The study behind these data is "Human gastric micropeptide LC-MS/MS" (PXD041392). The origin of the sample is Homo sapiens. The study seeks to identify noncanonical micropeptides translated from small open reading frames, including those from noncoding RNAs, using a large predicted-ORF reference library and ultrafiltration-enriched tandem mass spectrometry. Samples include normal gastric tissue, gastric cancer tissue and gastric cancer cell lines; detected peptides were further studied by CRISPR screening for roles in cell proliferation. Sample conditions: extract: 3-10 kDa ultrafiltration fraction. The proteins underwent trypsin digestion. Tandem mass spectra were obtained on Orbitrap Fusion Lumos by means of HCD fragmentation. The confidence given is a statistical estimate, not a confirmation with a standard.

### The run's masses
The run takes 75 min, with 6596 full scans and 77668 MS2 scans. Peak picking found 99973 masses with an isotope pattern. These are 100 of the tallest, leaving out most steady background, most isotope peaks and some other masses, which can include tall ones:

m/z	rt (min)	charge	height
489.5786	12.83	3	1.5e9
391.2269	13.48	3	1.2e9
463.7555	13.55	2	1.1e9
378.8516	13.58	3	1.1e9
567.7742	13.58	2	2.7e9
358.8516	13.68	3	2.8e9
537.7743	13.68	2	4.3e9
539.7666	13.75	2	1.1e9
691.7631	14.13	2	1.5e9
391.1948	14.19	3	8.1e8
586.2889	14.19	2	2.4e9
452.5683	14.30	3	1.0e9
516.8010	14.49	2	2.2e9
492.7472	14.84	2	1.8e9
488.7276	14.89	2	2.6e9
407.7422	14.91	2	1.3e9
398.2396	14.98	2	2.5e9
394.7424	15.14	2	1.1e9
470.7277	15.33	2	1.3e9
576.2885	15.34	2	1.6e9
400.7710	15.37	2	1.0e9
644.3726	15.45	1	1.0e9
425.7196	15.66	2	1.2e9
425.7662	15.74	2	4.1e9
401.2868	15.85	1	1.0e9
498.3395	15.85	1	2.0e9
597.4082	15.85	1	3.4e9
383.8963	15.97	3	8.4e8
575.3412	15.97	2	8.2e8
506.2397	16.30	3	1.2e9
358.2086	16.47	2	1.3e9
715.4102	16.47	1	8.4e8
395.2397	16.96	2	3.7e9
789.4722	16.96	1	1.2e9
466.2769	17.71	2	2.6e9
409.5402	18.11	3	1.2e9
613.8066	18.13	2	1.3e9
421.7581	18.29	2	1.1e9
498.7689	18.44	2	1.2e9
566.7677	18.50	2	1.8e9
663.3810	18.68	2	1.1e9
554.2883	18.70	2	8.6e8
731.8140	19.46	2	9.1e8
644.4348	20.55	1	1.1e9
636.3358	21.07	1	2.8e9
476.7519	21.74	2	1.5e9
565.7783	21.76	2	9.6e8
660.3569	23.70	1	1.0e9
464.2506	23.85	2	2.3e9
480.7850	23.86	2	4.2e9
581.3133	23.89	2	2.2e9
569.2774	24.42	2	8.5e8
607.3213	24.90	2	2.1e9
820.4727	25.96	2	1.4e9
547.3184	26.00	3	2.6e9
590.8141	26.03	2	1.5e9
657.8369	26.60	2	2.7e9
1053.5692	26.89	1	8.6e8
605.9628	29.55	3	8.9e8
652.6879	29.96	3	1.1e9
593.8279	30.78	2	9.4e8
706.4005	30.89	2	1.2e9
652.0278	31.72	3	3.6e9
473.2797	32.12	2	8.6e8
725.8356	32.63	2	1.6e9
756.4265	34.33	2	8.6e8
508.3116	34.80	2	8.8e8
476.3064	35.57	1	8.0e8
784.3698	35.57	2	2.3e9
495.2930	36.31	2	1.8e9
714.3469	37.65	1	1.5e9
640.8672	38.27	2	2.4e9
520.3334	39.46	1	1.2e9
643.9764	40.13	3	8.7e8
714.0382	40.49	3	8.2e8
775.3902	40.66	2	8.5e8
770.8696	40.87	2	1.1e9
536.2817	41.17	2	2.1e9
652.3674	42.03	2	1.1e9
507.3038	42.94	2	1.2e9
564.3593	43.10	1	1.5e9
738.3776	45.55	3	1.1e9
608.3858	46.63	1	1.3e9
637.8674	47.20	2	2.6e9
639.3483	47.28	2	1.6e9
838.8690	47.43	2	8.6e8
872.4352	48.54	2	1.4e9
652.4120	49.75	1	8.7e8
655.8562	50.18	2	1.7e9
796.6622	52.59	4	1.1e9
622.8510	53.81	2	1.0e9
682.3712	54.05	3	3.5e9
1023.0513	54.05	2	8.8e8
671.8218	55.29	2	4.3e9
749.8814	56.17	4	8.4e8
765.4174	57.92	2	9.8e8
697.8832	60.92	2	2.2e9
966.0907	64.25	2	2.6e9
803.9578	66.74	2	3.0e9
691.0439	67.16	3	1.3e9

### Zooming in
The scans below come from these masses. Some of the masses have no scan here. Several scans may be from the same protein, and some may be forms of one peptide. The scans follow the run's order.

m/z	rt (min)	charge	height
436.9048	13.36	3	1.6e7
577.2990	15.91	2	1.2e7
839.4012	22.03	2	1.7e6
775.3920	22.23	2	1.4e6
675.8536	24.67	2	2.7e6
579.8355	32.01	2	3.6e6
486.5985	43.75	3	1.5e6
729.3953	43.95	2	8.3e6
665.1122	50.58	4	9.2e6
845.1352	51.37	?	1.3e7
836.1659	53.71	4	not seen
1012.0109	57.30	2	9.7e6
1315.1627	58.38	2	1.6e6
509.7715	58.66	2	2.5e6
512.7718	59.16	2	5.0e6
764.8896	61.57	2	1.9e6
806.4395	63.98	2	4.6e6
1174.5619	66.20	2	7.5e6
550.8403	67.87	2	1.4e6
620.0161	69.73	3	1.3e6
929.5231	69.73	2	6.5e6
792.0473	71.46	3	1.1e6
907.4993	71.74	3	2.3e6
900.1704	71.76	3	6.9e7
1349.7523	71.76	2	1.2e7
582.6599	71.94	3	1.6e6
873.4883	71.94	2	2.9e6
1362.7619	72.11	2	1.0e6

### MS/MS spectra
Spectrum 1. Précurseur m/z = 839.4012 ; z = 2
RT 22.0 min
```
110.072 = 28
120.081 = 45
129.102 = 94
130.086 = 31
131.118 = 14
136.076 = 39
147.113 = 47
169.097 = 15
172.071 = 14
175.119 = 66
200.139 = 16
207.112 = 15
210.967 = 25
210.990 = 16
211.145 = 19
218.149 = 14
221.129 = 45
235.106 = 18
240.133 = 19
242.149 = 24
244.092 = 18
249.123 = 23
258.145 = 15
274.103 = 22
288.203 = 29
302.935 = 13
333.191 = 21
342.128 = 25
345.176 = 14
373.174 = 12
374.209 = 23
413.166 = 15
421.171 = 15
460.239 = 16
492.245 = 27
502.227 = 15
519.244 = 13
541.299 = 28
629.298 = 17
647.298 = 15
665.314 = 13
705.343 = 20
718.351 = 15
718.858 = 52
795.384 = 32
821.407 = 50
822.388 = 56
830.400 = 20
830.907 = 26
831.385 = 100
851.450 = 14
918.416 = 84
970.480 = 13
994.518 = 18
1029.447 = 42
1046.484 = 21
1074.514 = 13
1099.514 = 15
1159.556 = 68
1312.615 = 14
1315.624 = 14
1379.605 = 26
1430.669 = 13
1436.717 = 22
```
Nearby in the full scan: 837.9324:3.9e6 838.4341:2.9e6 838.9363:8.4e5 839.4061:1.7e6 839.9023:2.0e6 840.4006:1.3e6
Rank 1: TFTTQETITNAETAK with a sodium ion in place of a proton (+21.982 Da) (unlocalised) [0.40]
Fragment matches: 147.113 is y1, 218.149 is y2, 970.480 is y9, 1099.514 is y10, 249.123 is b2, 129.102 is y1-H2O, 130.086 is y1-NH3, 200.139 is y2-H2O, 221.129 is a2, 830.400 is parent-H2O++, 120.081 is immonium F, 830.907 is parent-H2O++ 13C

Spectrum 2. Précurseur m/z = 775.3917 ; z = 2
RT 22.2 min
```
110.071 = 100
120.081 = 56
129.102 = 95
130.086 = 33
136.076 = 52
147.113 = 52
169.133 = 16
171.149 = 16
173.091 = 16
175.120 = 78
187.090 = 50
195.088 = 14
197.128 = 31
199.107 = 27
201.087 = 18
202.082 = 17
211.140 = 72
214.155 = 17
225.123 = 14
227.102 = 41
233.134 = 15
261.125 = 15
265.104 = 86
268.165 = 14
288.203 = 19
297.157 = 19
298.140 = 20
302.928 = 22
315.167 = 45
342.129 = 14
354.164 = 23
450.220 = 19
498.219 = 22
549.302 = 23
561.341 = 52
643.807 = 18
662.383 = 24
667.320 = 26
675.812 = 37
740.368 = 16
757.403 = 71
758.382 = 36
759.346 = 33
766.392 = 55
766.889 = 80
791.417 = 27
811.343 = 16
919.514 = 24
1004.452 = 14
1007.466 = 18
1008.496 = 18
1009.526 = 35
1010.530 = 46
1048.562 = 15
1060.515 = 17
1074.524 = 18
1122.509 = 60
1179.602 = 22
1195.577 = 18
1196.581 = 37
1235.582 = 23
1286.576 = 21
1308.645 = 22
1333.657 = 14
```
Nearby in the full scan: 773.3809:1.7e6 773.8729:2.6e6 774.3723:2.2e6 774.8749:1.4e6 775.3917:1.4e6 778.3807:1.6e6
Rank 1: QLEMEKEIVSSTR [0.90]
Fragment matches: 175.120 is y1, 549.302 is y5, 662.383 is y6, 791.417 is y7, 919.514 is y8, 1048.562 is y9, 1179.602 is y10, 1308.645 is y11, 225.123 is b2-NH3, 354.164 is b3-NH3, 214.155 is a2, 766.392 is parent-H2O++, 766.889 is parent-NH3++

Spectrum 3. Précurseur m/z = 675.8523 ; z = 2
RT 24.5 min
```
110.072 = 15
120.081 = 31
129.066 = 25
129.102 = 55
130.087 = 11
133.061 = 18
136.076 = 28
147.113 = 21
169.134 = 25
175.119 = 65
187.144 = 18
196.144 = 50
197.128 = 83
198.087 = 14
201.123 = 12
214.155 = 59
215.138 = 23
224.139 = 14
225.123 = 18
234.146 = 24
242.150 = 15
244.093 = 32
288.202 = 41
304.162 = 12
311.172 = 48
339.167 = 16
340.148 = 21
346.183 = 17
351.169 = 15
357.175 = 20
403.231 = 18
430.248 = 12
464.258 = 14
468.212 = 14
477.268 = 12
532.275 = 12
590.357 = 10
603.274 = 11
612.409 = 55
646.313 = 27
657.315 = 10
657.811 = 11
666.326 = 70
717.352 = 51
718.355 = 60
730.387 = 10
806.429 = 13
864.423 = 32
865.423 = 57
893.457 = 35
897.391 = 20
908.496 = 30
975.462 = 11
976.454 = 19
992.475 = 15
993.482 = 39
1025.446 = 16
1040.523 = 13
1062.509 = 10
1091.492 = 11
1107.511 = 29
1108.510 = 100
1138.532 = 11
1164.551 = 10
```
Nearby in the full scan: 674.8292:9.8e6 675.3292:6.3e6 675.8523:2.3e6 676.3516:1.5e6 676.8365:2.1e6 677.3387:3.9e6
Rank 1: [+26.0157]-IGNFSTDIKDSK [0.80]
Fragment matches: 147.113 is y1, 234.146 is y2, 477.268 is y4, 590.357 is y5, 806.429 is y7, 893.457 is y8, 1040.523 is y9, 197.128 is b2, 311.172 is b3, 646.313 is b6, 129.102 is y1-H2O, 130.087 is y1-NH3, 169.134 is a2, 120.081 is immonium F

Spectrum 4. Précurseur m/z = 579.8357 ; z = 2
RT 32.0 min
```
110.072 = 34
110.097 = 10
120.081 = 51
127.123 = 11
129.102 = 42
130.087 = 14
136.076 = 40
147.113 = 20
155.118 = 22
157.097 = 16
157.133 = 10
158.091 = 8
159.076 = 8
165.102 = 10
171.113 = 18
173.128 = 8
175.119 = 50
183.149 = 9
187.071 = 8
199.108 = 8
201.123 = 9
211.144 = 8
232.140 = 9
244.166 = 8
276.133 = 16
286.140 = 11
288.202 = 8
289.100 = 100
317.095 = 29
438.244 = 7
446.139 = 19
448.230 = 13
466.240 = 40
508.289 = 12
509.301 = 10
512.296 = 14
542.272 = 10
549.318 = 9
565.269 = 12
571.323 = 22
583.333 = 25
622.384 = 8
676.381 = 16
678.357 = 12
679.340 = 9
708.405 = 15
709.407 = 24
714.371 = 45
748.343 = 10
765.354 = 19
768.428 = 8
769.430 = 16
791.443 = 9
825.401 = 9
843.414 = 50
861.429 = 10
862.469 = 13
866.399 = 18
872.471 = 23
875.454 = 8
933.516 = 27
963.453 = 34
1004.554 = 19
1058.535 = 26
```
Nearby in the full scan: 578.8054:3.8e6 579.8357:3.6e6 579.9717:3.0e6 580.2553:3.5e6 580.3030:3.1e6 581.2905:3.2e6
Rank 1: [+26.0157]-KAAALEFLNR [0.85]
Fragment matches: 175.119 is y1, 549.318 is y4, 678.357 is y5, 791.443 is y6, 933.516 is y8, 1004.554 is y9, 155.118 is b1, 158.091 is y1-NH3, 127.123 is a1, 571.323 is parent-NH3++, 120.081 is immonium F

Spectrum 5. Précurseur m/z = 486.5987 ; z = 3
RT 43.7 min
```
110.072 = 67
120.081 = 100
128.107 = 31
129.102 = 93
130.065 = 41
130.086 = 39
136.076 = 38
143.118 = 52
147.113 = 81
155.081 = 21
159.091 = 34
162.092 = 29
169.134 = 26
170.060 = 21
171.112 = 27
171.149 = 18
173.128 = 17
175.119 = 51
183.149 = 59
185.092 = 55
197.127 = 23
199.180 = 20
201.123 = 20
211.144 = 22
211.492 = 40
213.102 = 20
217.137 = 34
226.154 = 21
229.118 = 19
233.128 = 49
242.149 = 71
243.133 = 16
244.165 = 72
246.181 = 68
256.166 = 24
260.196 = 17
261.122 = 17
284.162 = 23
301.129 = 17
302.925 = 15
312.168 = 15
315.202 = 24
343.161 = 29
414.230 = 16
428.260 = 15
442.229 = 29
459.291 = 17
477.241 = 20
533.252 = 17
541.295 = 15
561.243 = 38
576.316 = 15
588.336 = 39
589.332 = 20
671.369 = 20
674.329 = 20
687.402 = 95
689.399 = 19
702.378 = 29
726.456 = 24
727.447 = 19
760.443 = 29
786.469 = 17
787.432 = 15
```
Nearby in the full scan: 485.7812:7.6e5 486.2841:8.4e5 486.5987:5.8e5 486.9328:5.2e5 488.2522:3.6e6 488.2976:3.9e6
Rank 1: [+26.0157]-AYYHLLEQVAPK [0.85]
Fragment matches: 147.113 is y1, 244.165 is y2, 315.202 is y3, 671.369 is y6, 261.122 is b2, 561.243 is b4, 674.329 is b5, 129.102 is y1-H2O, 130.086 is y1-NH3, 226.154 is y2-H2O, 233.128 is a2, 533.252 is a4, 110.072 is immonium H, 136.076 is immonium Y

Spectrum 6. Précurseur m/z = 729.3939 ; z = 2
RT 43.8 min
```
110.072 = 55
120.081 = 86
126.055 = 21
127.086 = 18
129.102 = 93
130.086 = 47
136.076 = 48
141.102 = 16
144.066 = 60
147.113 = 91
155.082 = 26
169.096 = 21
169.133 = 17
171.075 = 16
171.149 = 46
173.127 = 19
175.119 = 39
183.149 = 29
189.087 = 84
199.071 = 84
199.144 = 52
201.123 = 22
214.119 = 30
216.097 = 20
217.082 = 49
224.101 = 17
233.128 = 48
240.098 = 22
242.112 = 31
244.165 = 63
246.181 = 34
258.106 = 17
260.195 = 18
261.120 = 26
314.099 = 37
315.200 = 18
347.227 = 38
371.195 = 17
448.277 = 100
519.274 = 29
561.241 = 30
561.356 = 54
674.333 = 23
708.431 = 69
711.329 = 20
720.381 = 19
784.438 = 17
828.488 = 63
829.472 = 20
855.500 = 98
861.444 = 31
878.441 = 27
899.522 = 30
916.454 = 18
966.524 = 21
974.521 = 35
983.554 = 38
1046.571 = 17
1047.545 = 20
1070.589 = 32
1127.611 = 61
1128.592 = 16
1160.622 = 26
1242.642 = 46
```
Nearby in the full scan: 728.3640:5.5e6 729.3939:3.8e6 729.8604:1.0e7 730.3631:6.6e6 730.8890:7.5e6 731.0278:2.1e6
Same neutral mass as scan 5, in a different charge state and at about the same time. Shared peaks include scan 5's b2, b4, b5, y1, y2 and y3.
Rank 1: [+26.0157]-AYYHLLEQVAPK [0.60]
Fragment matches: 147.113 is y1, 244.165 is y2, 315.200 is y3, 261.120 is b2, 561.241 is b4, 674.333 is b5, 916.454 is b7, 129.102 is y1-H2O, 130.086 is y1-NH3, 233.128 is a2, 720.381 is parent-H2O++, 110.072 is immonium H, 136.076 is immonium Y

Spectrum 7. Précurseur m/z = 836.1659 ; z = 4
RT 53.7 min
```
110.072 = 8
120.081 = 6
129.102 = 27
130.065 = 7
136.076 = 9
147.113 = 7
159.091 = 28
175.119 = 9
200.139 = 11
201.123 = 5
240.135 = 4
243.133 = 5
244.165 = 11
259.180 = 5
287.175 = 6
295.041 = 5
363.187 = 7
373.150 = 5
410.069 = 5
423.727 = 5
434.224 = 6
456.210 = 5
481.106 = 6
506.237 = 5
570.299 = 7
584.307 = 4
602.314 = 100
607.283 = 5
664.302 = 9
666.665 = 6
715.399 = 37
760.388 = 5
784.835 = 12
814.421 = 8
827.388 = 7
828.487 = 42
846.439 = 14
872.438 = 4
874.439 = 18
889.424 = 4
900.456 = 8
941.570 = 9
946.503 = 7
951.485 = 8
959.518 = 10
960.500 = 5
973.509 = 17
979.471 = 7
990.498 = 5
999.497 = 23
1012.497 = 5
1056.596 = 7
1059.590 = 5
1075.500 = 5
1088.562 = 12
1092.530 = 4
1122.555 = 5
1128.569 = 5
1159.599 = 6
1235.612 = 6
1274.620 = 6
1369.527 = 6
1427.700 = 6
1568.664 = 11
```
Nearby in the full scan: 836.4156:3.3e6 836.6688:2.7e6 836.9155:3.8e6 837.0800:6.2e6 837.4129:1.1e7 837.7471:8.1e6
Rank 1: [+26.0157]-VDHQTGPIVWGEPGTNGQHAFYQLIHQGTK [0.30]
Fragment matches: 147.113 is y1, 570.299 is y5, 814.421 is y14++, 506.237 is b4, 607.283 is b5, 664.302 is b6, 874.439 is b8, 973.509 is b9, 1159.599 is b10, 129.102 is y1-H2O, 287.175 is y3-H2O, 990.498 is y18-NH3++, 373.150 is internal WGE, 110.072 is immonium H, 120.081 is immonium F, 136.076 is immonium Y, 159.091 is immonium W

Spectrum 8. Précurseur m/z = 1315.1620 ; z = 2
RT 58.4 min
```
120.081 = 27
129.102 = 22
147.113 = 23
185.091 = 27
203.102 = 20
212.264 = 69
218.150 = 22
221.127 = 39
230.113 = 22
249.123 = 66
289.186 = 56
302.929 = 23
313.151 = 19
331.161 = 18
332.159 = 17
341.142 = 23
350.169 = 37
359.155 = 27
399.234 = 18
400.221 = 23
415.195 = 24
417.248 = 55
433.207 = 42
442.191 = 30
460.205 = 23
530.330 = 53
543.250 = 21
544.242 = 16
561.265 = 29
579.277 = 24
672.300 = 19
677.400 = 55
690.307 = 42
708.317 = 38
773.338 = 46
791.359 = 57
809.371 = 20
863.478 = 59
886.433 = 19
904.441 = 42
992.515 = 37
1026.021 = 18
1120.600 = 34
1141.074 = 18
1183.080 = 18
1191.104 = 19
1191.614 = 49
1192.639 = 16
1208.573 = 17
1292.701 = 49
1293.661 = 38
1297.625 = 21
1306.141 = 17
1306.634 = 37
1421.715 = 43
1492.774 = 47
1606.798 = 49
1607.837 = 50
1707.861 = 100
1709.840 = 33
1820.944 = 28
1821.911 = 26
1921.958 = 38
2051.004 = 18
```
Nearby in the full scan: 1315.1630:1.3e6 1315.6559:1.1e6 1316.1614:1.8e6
Rank 1: TFTTQETITNAETAKEWFLQAAK [0.99]
Fragment matches: 147.113 is y1, 218.150 is y2, 289.186 is y3, 417.248 is y4, 530.330 is y5, 677.400 is y6, 863.478 is y7, 992.515 is y8, 1120.600 is y9, 1292.701 is y11, 1421.715 is y12, 1492.774 is y13, 1606.798 is y14, 1707.861 is y15, 1820.944 is y16, 2051.004 is y18, 1026.021 is y18++, 1191.104 is y21++, 249.123 is b2, 350.169 is b3, 579.277 is b5, 708.317 is b6, 809.371 is b7, 1208.573 is b11, 129.102 is y1-H2O, 399.234 is y4-H2O, 400.221 is y4-NH3, 332.159 is b3-H2O, 433.207 is b4-H2O, 561.265 is b5-H2O, 690.307 is b6-H2O, 791.359 is b7-H2O, 904.441 is b8-H2O, 221.127 is a2, 1306.141 is parent-H2O++, 1306.634 is parent-NH3++, 185.091 is internal TT-H2O, 203.102 is internal TT, 230.113 is internal TQ, 313.151 is internal TTQ-H2O, 331.161 is internal TTQ, 341.142 is internal TQE-H2O, 359.155 is internal TQE, 460.205 is internal TTQE, 120.081 is immonium F, 1191.614 is y21++ 13C

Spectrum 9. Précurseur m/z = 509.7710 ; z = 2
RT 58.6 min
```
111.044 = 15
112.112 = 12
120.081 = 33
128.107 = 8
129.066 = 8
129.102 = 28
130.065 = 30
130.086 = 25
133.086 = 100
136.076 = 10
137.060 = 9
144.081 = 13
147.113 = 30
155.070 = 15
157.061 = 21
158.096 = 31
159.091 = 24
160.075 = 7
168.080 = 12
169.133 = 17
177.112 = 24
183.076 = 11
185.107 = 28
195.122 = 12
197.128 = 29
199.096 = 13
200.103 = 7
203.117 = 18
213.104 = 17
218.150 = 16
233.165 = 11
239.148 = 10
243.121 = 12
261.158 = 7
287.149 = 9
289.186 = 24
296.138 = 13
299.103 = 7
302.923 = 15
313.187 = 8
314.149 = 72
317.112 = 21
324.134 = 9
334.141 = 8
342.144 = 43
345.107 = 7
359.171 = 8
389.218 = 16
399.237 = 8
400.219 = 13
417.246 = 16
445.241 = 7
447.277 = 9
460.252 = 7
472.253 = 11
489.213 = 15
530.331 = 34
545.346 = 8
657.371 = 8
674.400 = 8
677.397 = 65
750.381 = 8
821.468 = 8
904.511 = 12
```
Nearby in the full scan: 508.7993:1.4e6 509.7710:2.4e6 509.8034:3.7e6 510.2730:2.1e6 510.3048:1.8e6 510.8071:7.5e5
Compared with scan 8, the neutral mass is about 1610.78 Da lighter. Recurring here: that scan's y1, y2, y3, y4, y5 and y6.
Rank 1: [+26.0157]-EWFLQAAK [0.90]
Fragment matches: 147.113 is y1, 218.150 is y2, 289.186 is y3, 417.246 is y4, 530.331 is y5, 677.397 is y6, 342.144 is b2, 489.213 is b3, 129.102 is y1-H2O, 130.086 is y1-NH3, 399.237 is y4-H2O, 400.219 is y4-NH3, 324.134 is b2-H2O, 314.149 is a2, 313.187 is internal LQA, 389.218 is internal FLQ, 460.252 is internal FLQA, 120.081 is immonium F, 159.091 is immonium W

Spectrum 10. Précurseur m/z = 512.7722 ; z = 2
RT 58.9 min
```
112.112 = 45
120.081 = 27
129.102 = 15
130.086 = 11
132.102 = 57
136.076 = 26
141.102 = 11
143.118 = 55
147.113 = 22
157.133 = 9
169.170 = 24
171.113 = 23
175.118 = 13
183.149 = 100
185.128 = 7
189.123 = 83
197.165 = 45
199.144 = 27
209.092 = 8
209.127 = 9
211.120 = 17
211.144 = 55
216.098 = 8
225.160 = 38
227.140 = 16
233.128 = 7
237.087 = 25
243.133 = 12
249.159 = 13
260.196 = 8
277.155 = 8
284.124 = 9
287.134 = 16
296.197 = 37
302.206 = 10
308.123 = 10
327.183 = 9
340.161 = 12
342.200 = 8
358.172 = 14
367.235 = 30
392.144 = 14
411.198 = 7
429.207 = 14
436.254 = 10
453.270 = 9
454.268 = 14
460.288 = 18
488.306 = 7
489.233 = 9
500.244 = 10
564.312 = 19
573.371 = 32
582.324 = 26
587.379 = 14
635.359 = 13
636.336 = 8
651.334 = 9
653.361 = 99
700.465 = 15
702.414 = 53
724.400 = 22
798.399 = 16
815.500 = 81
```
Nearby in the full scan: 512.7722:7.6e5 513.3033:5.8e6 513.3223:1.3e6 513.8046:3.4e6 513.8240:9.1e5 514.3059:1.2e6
Rank 1: [+26.0157]-ISFDEFIK [0.40]
Fragment matches: 147.113 is y1, 260.196 is y2, 651.334 is y5, 798.399 is y6, 227.140 is b2, 489.233 is b4, 129.102 is y1-H2O, 130.086 is y1-NH3, 209.127 is b2-H2O, 112.112 is a1, 199.144 is a2, 120.081 is immonium F

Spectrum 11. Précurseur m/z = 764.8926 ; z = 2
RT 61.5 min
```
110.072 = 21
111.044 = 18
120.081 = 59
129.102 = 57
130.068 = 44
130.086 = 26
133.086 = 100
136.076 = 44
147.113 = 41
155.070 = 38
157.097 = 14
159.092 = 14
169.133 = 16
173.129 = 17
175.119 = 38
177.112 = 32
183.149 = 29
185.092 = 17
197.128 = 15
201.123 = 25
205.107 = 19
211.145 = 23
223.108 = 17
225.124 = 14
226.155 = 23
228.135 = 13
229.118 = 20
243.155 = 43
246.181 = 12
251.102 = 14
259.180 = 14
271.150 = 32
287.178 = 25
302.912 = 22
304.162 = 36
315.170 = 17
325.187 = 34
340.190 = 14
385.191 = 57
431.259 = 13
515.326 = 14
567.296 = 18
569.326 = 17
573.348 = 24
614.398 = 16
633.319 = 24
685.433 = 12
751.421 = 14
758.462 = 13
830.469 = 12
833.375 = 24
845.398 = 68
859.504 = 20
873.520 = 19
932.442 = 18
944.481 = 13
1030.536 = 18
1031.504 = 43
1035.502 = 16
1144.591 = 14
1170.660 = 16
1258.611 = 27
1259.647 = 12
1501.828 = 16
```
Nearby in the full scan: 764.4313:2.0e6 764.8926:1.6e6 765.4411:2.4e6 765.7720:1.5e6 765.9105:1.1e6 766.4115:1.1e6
Rank 1: [+26.0157]-MINLSVPDTIDER [0.80]
Fragment matches: 175.119 is y1, 304.162 is y2, 633.319 is y5, 845.398 is y7, 944.481 is y8, 1031.504 is y9, 1144.591 is y10, 1258.611 is y11, 271.150 is b2, 385.191 is b3, 567.296 is b5-H2O, 130.068 is a1, 243.155 is a2

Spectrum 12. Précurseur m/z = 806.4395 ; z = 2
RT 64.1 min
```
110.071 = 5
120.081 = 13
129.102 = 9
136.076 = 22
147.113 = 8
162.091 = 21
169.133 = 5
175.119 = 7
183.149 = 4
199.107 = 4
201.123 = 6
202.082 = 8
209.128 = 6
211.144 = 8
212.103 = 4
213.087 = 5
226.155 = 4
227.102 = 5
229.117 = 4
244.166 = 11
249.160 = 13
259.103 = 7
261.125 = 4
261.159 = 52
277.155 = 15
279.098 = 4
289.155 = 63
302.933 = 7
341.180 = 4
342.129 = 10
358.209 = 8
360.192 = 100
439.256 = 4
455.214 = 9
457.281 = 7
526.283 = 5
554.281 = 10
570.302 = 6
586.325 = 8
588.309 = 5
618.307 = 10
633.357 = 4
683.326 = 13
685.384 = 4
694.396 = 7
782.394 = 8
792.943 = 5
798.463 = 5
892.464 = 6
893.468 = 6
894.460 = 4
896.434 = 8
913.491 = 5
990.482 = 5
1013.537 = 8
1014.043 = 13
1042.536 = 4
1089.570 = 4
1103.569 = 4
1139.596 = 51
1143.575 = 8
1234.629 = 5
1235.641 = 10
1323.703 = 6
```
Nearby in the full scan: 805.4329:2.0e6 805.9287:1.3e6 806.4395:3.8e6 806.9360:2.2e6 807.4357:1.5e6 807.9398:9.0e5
Rank 1: [+26.0157]-VYALPEDLVEVNPK [0.85]
Fragment matches: 147.113 is y1, 244.166 is y2, 358.209 is y3, 457.281 is y4, 586.325 is y5, 685.384 is y6, 798.463 is y7, 913.491 is y8, 1042.536 is y9, 1139.596 is y10, 570.302 is y10++, 1323.703 is y12, 289.155 is b2, 360.192 is b3, 129.102 is y1-H2O, 226.155 is y2-H2O, 341.180 is y3-NH3, 1235.641 is y11-NH3, 261.159 is a2, 183.149 is internal LP-CO, 199.107 is internal PE-CO, 201.123 is internal DL-CO, 211.144 is internal LP, 212.103 is internal NP, 227.102 is internal PE, 229.117 is internal DL, 342.129 is internal PED, 455.214 is internal LPED, 554.281 is internal PEDLV, 683.326 is internal PEDLVE, 136.076 is immonium Y

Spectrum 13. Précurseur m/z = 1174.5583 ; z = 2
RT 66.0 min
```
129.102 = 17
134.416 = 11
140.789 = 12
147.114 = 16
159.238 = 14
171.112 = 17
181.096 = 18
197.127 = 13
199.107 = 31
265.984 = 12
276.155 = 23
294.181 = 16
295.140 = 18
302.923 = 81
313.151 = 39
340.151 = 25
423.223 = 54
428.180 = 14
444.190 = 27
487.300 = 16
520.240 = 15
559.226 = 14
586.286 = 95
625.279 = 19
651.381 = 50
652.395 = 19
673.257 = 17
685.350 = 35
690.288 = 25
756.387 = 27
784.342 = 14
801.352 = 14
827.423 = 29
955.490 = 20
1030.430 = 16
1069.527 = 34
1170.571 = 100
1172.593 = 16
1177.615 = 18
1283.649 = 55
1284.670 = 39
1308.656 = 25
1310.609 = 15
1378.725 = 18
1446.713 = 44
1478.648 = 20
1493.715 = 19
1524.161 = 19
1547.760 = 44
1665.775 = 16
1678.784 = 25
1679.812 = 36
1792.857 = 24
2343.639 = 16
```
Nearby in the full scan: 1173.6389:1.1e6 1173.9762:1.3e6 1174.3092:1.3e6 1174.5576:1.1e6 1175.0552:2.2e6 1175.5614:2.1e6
Rank 1: ELDPTNMTYITNQAAVYFEK [0.99]
Fragment matches: 147.114 is y1, 276.155 is y2, 423.223 is y3, 586.286 is y4, 685.350 is y5, 756.387 is y6, 827.423 is y7, 955.490 is y8, 1069.527 is y9, 1170.571 is y10, 1283.649 is y11, 1446.713 is y12, 1547.760 is y13, 1678.784 is y14, 1792.857 is y15, 801.352 is b7, 129.102 is y1-H2O, 340.151 is b3-H2O, 171.112 is internal AV, 181.096 is internal PT-H2O, 199.107 is internal PT, 295.140 is internal PTN-H2O, 313.151 is internal PTN, 444.190 is internal PTNM

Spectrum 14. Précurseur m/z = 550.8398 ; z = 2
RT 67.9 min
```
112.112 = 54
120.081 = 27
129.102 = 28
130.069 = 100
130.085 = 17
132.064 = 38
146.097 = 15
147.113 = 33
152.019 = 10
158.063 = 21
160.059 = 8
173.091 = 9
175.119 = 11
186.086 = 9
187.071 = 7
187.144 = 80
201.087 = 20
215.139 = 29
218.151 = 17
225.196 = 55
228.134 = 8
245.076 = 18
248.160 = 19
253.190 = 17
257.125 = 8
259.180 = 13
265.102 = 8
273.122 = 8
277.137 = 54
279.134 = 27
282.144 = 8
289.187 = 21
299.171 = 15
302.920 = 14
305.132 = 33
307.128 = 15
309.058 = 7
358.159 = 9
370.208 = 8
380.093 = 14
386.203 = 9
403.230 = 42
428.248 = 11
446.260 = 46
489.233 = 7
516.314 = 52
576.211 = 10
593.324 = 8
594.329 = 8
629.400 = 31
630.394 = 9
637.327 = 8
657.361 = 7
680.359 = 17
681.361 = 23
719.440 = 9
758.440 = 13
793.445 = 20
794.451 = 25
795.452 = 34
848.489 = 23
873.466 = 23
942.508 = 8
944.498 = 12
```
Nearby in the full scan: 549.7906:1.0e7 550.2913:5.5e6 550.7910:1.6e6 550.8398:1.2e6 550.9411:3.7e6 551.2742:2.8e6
Rank 1: [+26.0157]-LLEFQLALK [0.50]
Fragment matches: 147.113 is y1, 719.440 is y6, 848.489 is y7, 253.190 is b2, 657.361 is b5, 129.102 is y1-H2O, 130.085 is y1-NH3, 112.112 is a1, 225.196 is a2, 120.081 is immonium F

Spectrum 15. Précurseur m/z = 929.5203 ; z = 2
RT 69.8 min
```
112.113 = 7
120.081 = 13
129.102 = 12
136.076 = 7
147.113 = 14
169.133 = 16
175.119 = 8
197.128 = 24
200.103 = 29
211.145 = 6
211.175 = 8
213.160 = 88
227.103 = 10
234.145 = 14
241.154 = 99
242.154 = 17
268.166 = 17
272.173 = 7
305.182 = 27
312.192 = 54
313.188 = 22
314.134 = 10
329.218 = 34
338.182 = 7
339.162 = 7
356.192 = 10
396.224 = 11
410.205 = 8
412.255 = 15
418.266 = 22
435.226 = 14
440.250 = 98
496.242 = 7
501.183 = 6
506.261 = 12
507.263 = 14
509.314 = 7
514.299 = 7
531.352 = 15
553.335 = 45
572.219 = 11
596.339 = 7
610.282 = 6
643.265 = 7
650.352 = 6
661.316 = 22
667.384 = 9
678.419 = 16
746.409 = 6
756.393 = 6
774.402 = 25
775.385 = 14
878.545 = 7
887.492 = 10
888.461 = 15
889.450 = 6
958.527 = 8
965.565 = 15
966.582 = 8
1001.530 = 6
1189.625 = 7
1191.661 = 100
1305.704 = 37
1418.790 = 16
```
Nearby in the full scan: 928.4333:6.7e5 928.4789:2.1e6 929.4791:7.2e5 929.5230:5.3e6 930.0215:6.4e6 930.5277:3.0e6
Rank 1: [+26.0157]-TLAQLNPESSLFIIASK [0.85]
Fragment matches: 147.113 is y1, 234.145 is y2, 305.182 is y3, 418.266 is y4, 531.352 is y5, 678.419 is y6, 965.565 is y9, 1191.661 is y11, 596.339 is y11++, 1305.704 is y12, 1418.790 is y13, 241.154 is b2, 312.192 is b3, 440.250 is b4, 553.335 is b5, 667.384 is b6, 129.102 is y1-H2O, 650.352 is b6-NH3, 213.160 is a2, 412.255 is a4, 200.103 is internal AQ, 227.103 is internal PE, 313.188 is internal LAQ, 314.134 is internal PES, 356.192 is internal QLN, 435.226 is internal SSLF, 661.316 is internal PESSLF, 120.081 is immonium F

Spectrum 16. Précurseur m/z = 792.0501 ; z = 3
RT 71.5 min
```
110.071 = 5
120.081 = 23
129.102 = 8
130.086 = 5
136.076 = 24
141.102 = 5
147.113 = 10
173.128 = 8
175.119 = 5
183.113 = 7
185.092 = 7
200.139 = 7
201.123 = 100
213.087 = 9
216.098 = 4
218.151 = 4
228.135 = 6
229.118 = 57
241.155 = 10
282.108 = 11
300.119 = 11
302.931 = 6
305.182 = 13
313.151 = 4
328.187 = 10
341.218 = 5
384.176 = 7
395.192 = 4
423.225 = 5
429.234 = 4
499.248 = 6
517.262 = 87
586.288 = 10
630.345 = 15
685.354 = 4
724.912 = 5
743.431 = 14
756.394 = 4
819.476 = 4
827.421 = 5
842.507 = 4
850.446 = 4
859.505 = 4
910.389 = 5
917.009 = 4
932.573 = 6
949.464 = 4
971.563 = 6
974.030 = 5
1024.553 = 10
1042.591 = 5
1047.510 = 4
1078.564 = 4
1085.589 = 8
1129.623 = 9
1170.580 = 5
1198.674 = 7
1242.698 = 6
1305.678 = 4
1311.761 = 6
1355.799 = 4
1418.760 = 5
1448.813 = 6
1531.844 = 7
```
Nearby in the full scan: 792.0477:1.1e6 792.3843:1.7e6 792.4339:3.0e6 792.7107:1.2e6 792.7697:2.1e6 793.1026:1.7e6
Rank 1: [+26.0157]-ELDPTNMTYITNQAAVYFEK [0.35]
Fragment matches: 147.113 is y1, 423.225 is y3, 586.288 is y4, 685.354 is y5, 756.394 is y6, 827.421 is y7, 1170.580 is y10, 384.176 is b3, 129.102 is y1-H2O, 130.086 is y1-NH3, 910.389 is b8-H2O, 241.155 is a2, 120.081 is immonium F, 136.076 is immonium Y

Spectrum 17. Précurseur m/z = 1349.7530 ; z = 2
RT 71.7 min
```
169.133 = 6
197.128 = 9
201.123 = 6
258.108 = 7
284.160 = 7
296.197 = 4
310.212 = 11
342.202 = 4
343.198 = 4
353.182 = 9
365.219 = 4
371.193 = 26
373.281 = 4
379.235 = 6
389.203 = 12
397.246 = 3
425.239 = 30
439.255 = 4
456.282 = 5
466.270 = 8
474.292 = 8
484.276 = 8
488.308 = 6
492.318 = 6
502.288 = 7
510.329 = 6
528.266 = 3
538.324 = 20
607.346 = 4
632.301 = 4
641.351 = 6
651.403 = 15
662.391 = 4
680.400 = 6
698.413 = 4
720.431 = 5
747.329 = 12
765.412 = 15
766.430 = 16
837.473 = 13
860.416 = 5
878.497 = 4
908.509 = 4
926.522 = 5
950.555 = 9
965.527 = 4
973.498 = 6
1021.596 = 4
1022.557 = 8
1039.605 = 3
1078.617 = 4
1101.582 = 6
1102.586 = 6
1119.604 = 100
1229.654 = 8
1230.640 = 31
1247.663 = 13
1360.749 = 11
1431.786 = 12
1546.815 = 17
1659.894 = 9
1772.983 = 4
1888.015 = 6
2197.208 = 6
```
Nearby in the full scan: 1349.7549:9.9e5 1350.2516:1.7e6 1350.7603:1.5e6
Rank 1: ISTSLPVLDLIDAIQPGSINYDLLK [0.99]
Fragment matches: 373.281 is y3, 488.308 is y4, 765.412 is y6, 878.497 is y7, 965.527 is y8, 1022.557 is y9, 1119.604 is y10, 1247.663 is y11, 1360.749 is y12, 1431.786 is y13, 1546.815 is y14, 1659.894 is y15, 1772.983 is y16, 1888.015 is y17, 2197.208 is y20, 201.123 is b2, 389.203 is b4, 502.288 is b5, 698.413 is b7, 926.522 is b9, 1039.605 is b10, 1102.586 is y10-NH3, 1229.654 is y11-H2O, 1230.640 is y11-NH3, 284.160 is b3-H2O, 371.193 is b4-H2O, 484.276 is b5-H2O, 680.400 is b7-H2O, 908.509 is b9-H2O, 1021.596 is b10-H2O, 474.292 is a5, 169.133 is internal PV-CO, 197.128 is internal PV, 310.212 is internal LPV, 342.202 is internal LDL, 397.246 is internal SLPV, 425.239 is internal PVLD, 538.324 is internal PVLDL, 632.301 is internal PGSINY, 651.403 is internal PVLDLI

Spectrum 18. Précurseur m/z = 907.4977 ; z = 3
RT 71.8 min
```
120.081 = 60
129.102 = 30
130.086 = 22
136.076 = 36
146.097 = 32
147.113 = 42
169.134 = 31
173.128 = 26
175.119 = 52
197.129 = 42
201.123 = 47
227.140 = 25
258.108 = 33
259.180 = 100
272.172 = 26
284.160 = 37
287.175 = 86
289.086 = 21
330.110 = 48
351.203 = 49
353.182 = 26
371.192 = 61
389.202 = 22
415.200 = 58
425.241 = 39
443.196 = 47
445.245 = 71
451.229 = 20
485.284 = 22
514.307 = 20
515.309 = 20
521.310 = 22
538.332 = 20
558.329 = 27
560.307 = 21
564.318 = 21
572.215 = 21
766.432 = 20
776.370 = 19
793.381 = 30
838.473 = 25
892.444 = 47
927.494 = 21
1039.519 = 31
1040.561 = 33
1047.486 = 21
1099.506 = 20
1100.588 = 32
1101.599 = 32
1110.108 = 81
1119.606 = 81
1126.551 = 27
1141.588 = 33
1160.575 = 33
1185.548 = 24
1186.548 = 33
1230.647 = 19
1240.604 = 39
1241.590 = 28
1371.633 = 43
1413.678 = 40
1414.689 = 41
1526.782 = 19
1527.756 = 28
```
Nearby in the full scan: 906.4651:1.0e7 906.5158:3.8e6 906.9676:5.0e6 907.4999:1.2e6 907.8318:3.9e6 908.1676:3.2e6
Rank 1: ISTSLPVLDLIDAIQPGSINYDLLK and a sodium ion in place of a proton (+21.982 Da), position not fixed by the fragments [0.40]
Fragment matches: 147.113 is y1, 1119.606 is y10, 560.307 is y10++, 1110.108 is y20++, 201.123 is b2, 389.202 is b4, 129.102 is y1-H2O, 130.086 is y1-NH3, 1101.599 is y10-H2O, 1230.647 is y11-NH3, 284.160 is b3-H2O, 371.192 is b4-H2O, 173.128 is a2, 136.076 is immonium Y

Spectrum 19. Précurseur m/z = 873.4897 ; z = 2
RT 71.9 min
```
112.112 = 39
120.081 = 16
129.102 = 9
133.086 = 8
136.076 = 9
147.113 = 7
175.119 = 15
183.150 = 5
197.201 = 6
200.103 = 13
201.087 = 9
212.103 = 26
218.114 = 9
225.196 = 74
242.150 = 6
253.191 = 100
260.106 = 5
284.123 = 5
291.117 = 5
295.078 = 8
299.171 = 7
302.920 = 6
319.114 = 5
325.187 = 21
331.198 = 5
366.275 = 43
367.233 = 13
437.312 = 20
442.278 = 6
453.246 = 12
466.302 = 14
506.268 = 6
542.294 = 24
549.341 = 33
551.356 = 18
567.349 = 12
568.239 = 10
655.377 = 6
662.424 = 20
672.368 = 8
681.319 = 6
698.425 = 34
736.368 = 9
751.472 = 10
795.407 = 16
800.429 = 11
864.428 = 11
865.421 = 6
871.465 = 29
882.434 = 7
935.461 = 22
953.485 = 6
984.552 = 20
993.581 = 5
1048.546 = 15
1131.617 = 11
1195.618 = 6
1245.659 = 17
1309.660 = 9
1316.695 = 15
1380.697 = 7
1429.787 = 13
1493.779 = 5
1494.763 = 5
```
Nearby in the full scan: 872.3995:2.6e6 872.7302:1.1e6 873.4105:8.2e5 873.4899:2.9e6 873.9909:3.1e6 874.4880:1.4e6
Rank 1: [+26.0157]-ILLANFLAQTEALM[+15.9949]R [0.90]
Fragment matches: 175.119 is y1, 736.368 is y6, 864.428 is y7, 935.461 is y8, 1048.546 is y9, 1195.618 is y10, 1309.660 is y11, 1380.697 is y12, 1493.779 is y13, 253.191 is b2, 366.275 is b3, 437.312 is b4, 551.356 is b5, 698.425 is b6, 442.278 is y4-CH4SO, 672.368 is y6-CH4SO, 800.429 is y7-CH4SO, 871.465 is y8-CH4SO, 984.552 is y9-CH4SO, 1131.617 is y10-CH4SO, 1245.659 is y11-CH4SO, 1316.695 is y12-CH4SO, 1429.787 is y13-CH4SO, 993.581 is b9-NH3, 112.112 is a1, 225.196 is a2, 200.103 is internal AQ, 201.087 is internal EA, 299.171 is internal LAN, 120.081 is immonium F

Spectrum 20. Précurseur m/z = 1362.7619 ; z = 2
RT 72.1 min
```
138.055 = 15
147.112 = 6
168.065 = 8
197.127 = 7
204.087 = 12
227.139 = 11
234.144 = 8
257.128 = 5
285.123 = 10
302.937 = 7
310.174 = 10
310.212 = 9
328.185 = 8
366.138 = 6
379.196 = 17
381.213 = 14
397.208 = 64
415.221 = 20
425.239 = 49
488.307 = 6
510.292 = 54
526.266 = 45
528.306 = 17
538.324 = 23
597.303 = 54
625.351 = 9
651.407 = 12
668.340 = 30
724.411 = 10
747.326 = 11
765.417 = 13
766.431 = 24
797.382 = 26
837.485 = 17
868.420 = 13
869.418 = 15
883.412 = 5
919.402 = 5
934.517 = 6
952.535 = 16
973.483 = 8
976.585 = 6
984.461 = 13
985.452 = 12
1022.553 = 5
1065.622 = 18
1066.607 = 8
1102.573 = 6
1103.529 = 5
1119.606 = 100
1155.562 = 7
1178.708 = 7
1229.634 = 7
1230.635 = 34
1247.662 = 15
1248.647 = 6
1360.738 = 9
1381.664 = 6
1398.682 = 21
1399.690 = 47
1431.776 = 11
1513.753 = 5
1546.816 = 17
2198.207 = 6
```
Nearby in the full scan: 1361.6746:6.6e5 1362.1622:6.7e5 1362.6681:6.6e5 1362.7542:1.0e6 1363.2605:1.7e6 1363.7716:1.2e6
Against scan 17, this peptide measures about 26.02 Da heavier. Recurring here: that scan's y4, y6, y9, y10, y11, y12, y13 and y14. Moved by the same mass: that scan's b2 to 227.139, b4 to 415.221, b5 to 528.306, b9 to 952.535, b10 to 1065.622.
Rank 1: [+26.0157]-ISTSLPVLDLIDAIQPGSINYDLLK [0.90]
Fragment matches: 147.112 is y1, 488.307 is y4, 765.417 is y6, 1022.553 is y9, 1119.606 is y10, 1247.662 is y11, 1360.738 is y12, 1431.776 is y13, 1546.816 is y14, 227.139 is b2, 328.185 is b3, 415.221 is b4, 528.306 is b5, 625.351 is b6, 724.411 is b7, 952.535 is b9, 1065.622 is b10, 1178.708 is b11, 1102.573 is y10-NH3, 1229.634 is y11-H2O, 1230.635 is y11-NH3, 310.174 is b3-H2O, 397.208 is b4-H2O, 510.292 is b5-H2O, 934.517 is b9-H2O, 197.127 is internal PV, 310.212 is internal LPV, 425.239 is internal PVLD, 538.324 is internal PVLDL, 651.407 is internal PVLDLI

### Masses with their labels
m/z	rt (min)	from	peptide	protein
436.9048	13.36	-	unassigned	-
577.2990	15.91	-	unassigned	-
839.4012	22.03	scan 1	TFTTQETITNAETAK, carrying a sodium ion in place of a proton (+21.982 Da) at an undetermined site (only a guess)	GPI, if the peptide is right
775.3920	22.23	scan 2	QLEMEKEIVSSTR	EEA1
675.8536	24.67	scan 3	[+26.0157]-IGNFSTDIKDSK (uncertain)	LCP1, if the peptide is right
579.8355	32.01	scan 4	[+26.0157]-KAAALEFLNR	STIP1
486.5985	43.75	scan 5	[+26.0157]-AYYHLLEQVAPK	LCP1
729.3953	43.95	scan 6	[+26.0157]-AYYHLLEQVAPK (uncertain)	LCP1, if the peptide is right
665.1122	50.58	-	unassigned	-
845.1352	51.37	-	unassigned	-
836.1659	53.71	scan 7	[+26.0157]-VDHQTGPIVWGEPGTNGQHAFYQLIHQGTK (only a guess)	GPI, if the peptide is right
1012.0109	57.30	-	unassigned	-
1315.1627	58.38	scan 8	TFTTQETITNAETAKEWFLQAAK	GPI
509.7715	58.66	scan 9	[+26.0157]-EWFLQAAK	GPI
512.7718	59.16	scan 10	[+26.0157]-ISFDEFIK (only a guess)	LCP1, if the peptide is right
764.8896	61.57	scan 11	[+26.0157]-MINLSVPDTIDER (uncertain)	LCP1 (or a close relative), if the peptide is right
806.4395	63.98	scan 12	[+26.0157]-VYALPEDLVEVNPK	LCP1
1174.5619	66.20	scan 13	ELDPTNMTYITNQAAVYFEK	STIP1
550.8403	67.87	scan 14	[+26.0157]-LLEFQLALK (only a guess)	STIP1, if the peptide is right
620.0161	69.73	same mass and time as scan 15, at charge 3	[+26.0157]-TLAQLNPESSLFIIASK	GPI
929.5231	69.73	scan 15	[+26.0157]-TLAQLNPESSLFIIASK	GPI
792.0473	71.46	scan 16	[+26.0157]-ELDPTNMTYITNQAAVYFEK (only a guess)	STIP1, if the peptide is right
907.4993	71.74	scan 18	ISTSLPVLDLIDAIQPGSINYDLLK plus a sodium ion in place of a proton (+21.982 Da), site not determined (only a guess)	LCP1, if the peptide is right
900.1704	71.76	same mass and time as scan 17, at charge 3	ISTSLPVLDLIDAIQPGSINYDLLK	LCP1
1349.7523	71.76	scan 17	ISTSLPVLDLIDAIQPGSINYDLLK	LCP1
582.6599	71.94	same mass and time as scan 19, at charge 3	[+26.0157]-ILLANFLAQTEALM[+15.9949]R	GPI
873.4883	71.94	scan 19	[+26.0157]-ILLANFLAQTEALM[+15.9949]R	GPI
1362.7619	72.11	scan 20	[+26.0157]-ISTSLPVLDLIDAIQPGSINYDLLK	LCP1

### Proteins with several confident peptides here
- Scans 4 and 13: 2 peptides of Stress-induced-phosphoprotein 1 (STIP1, P31948). These scans cover residues 78-87 and 253-272 of its 543 residues. Scans 14 and 16 may belong here too.
- Scans 5, 12, 17 and 20: 3 peptides of Plastin-2 (LCP1, P13796). These scans cover residues 298-309, 546-570 and 597-610 of its 627 residues. Scans 3, 6, 10, 11 and 18 may belong here too.
- Scans 8, 9, 15 and 19: 4 peptides of Glucose-6-phosphate isomerase (GPI, P06744). These scans cover residues 195-234 and 424-438 of its 558 residues. Scans 1 and 7 may belong here too.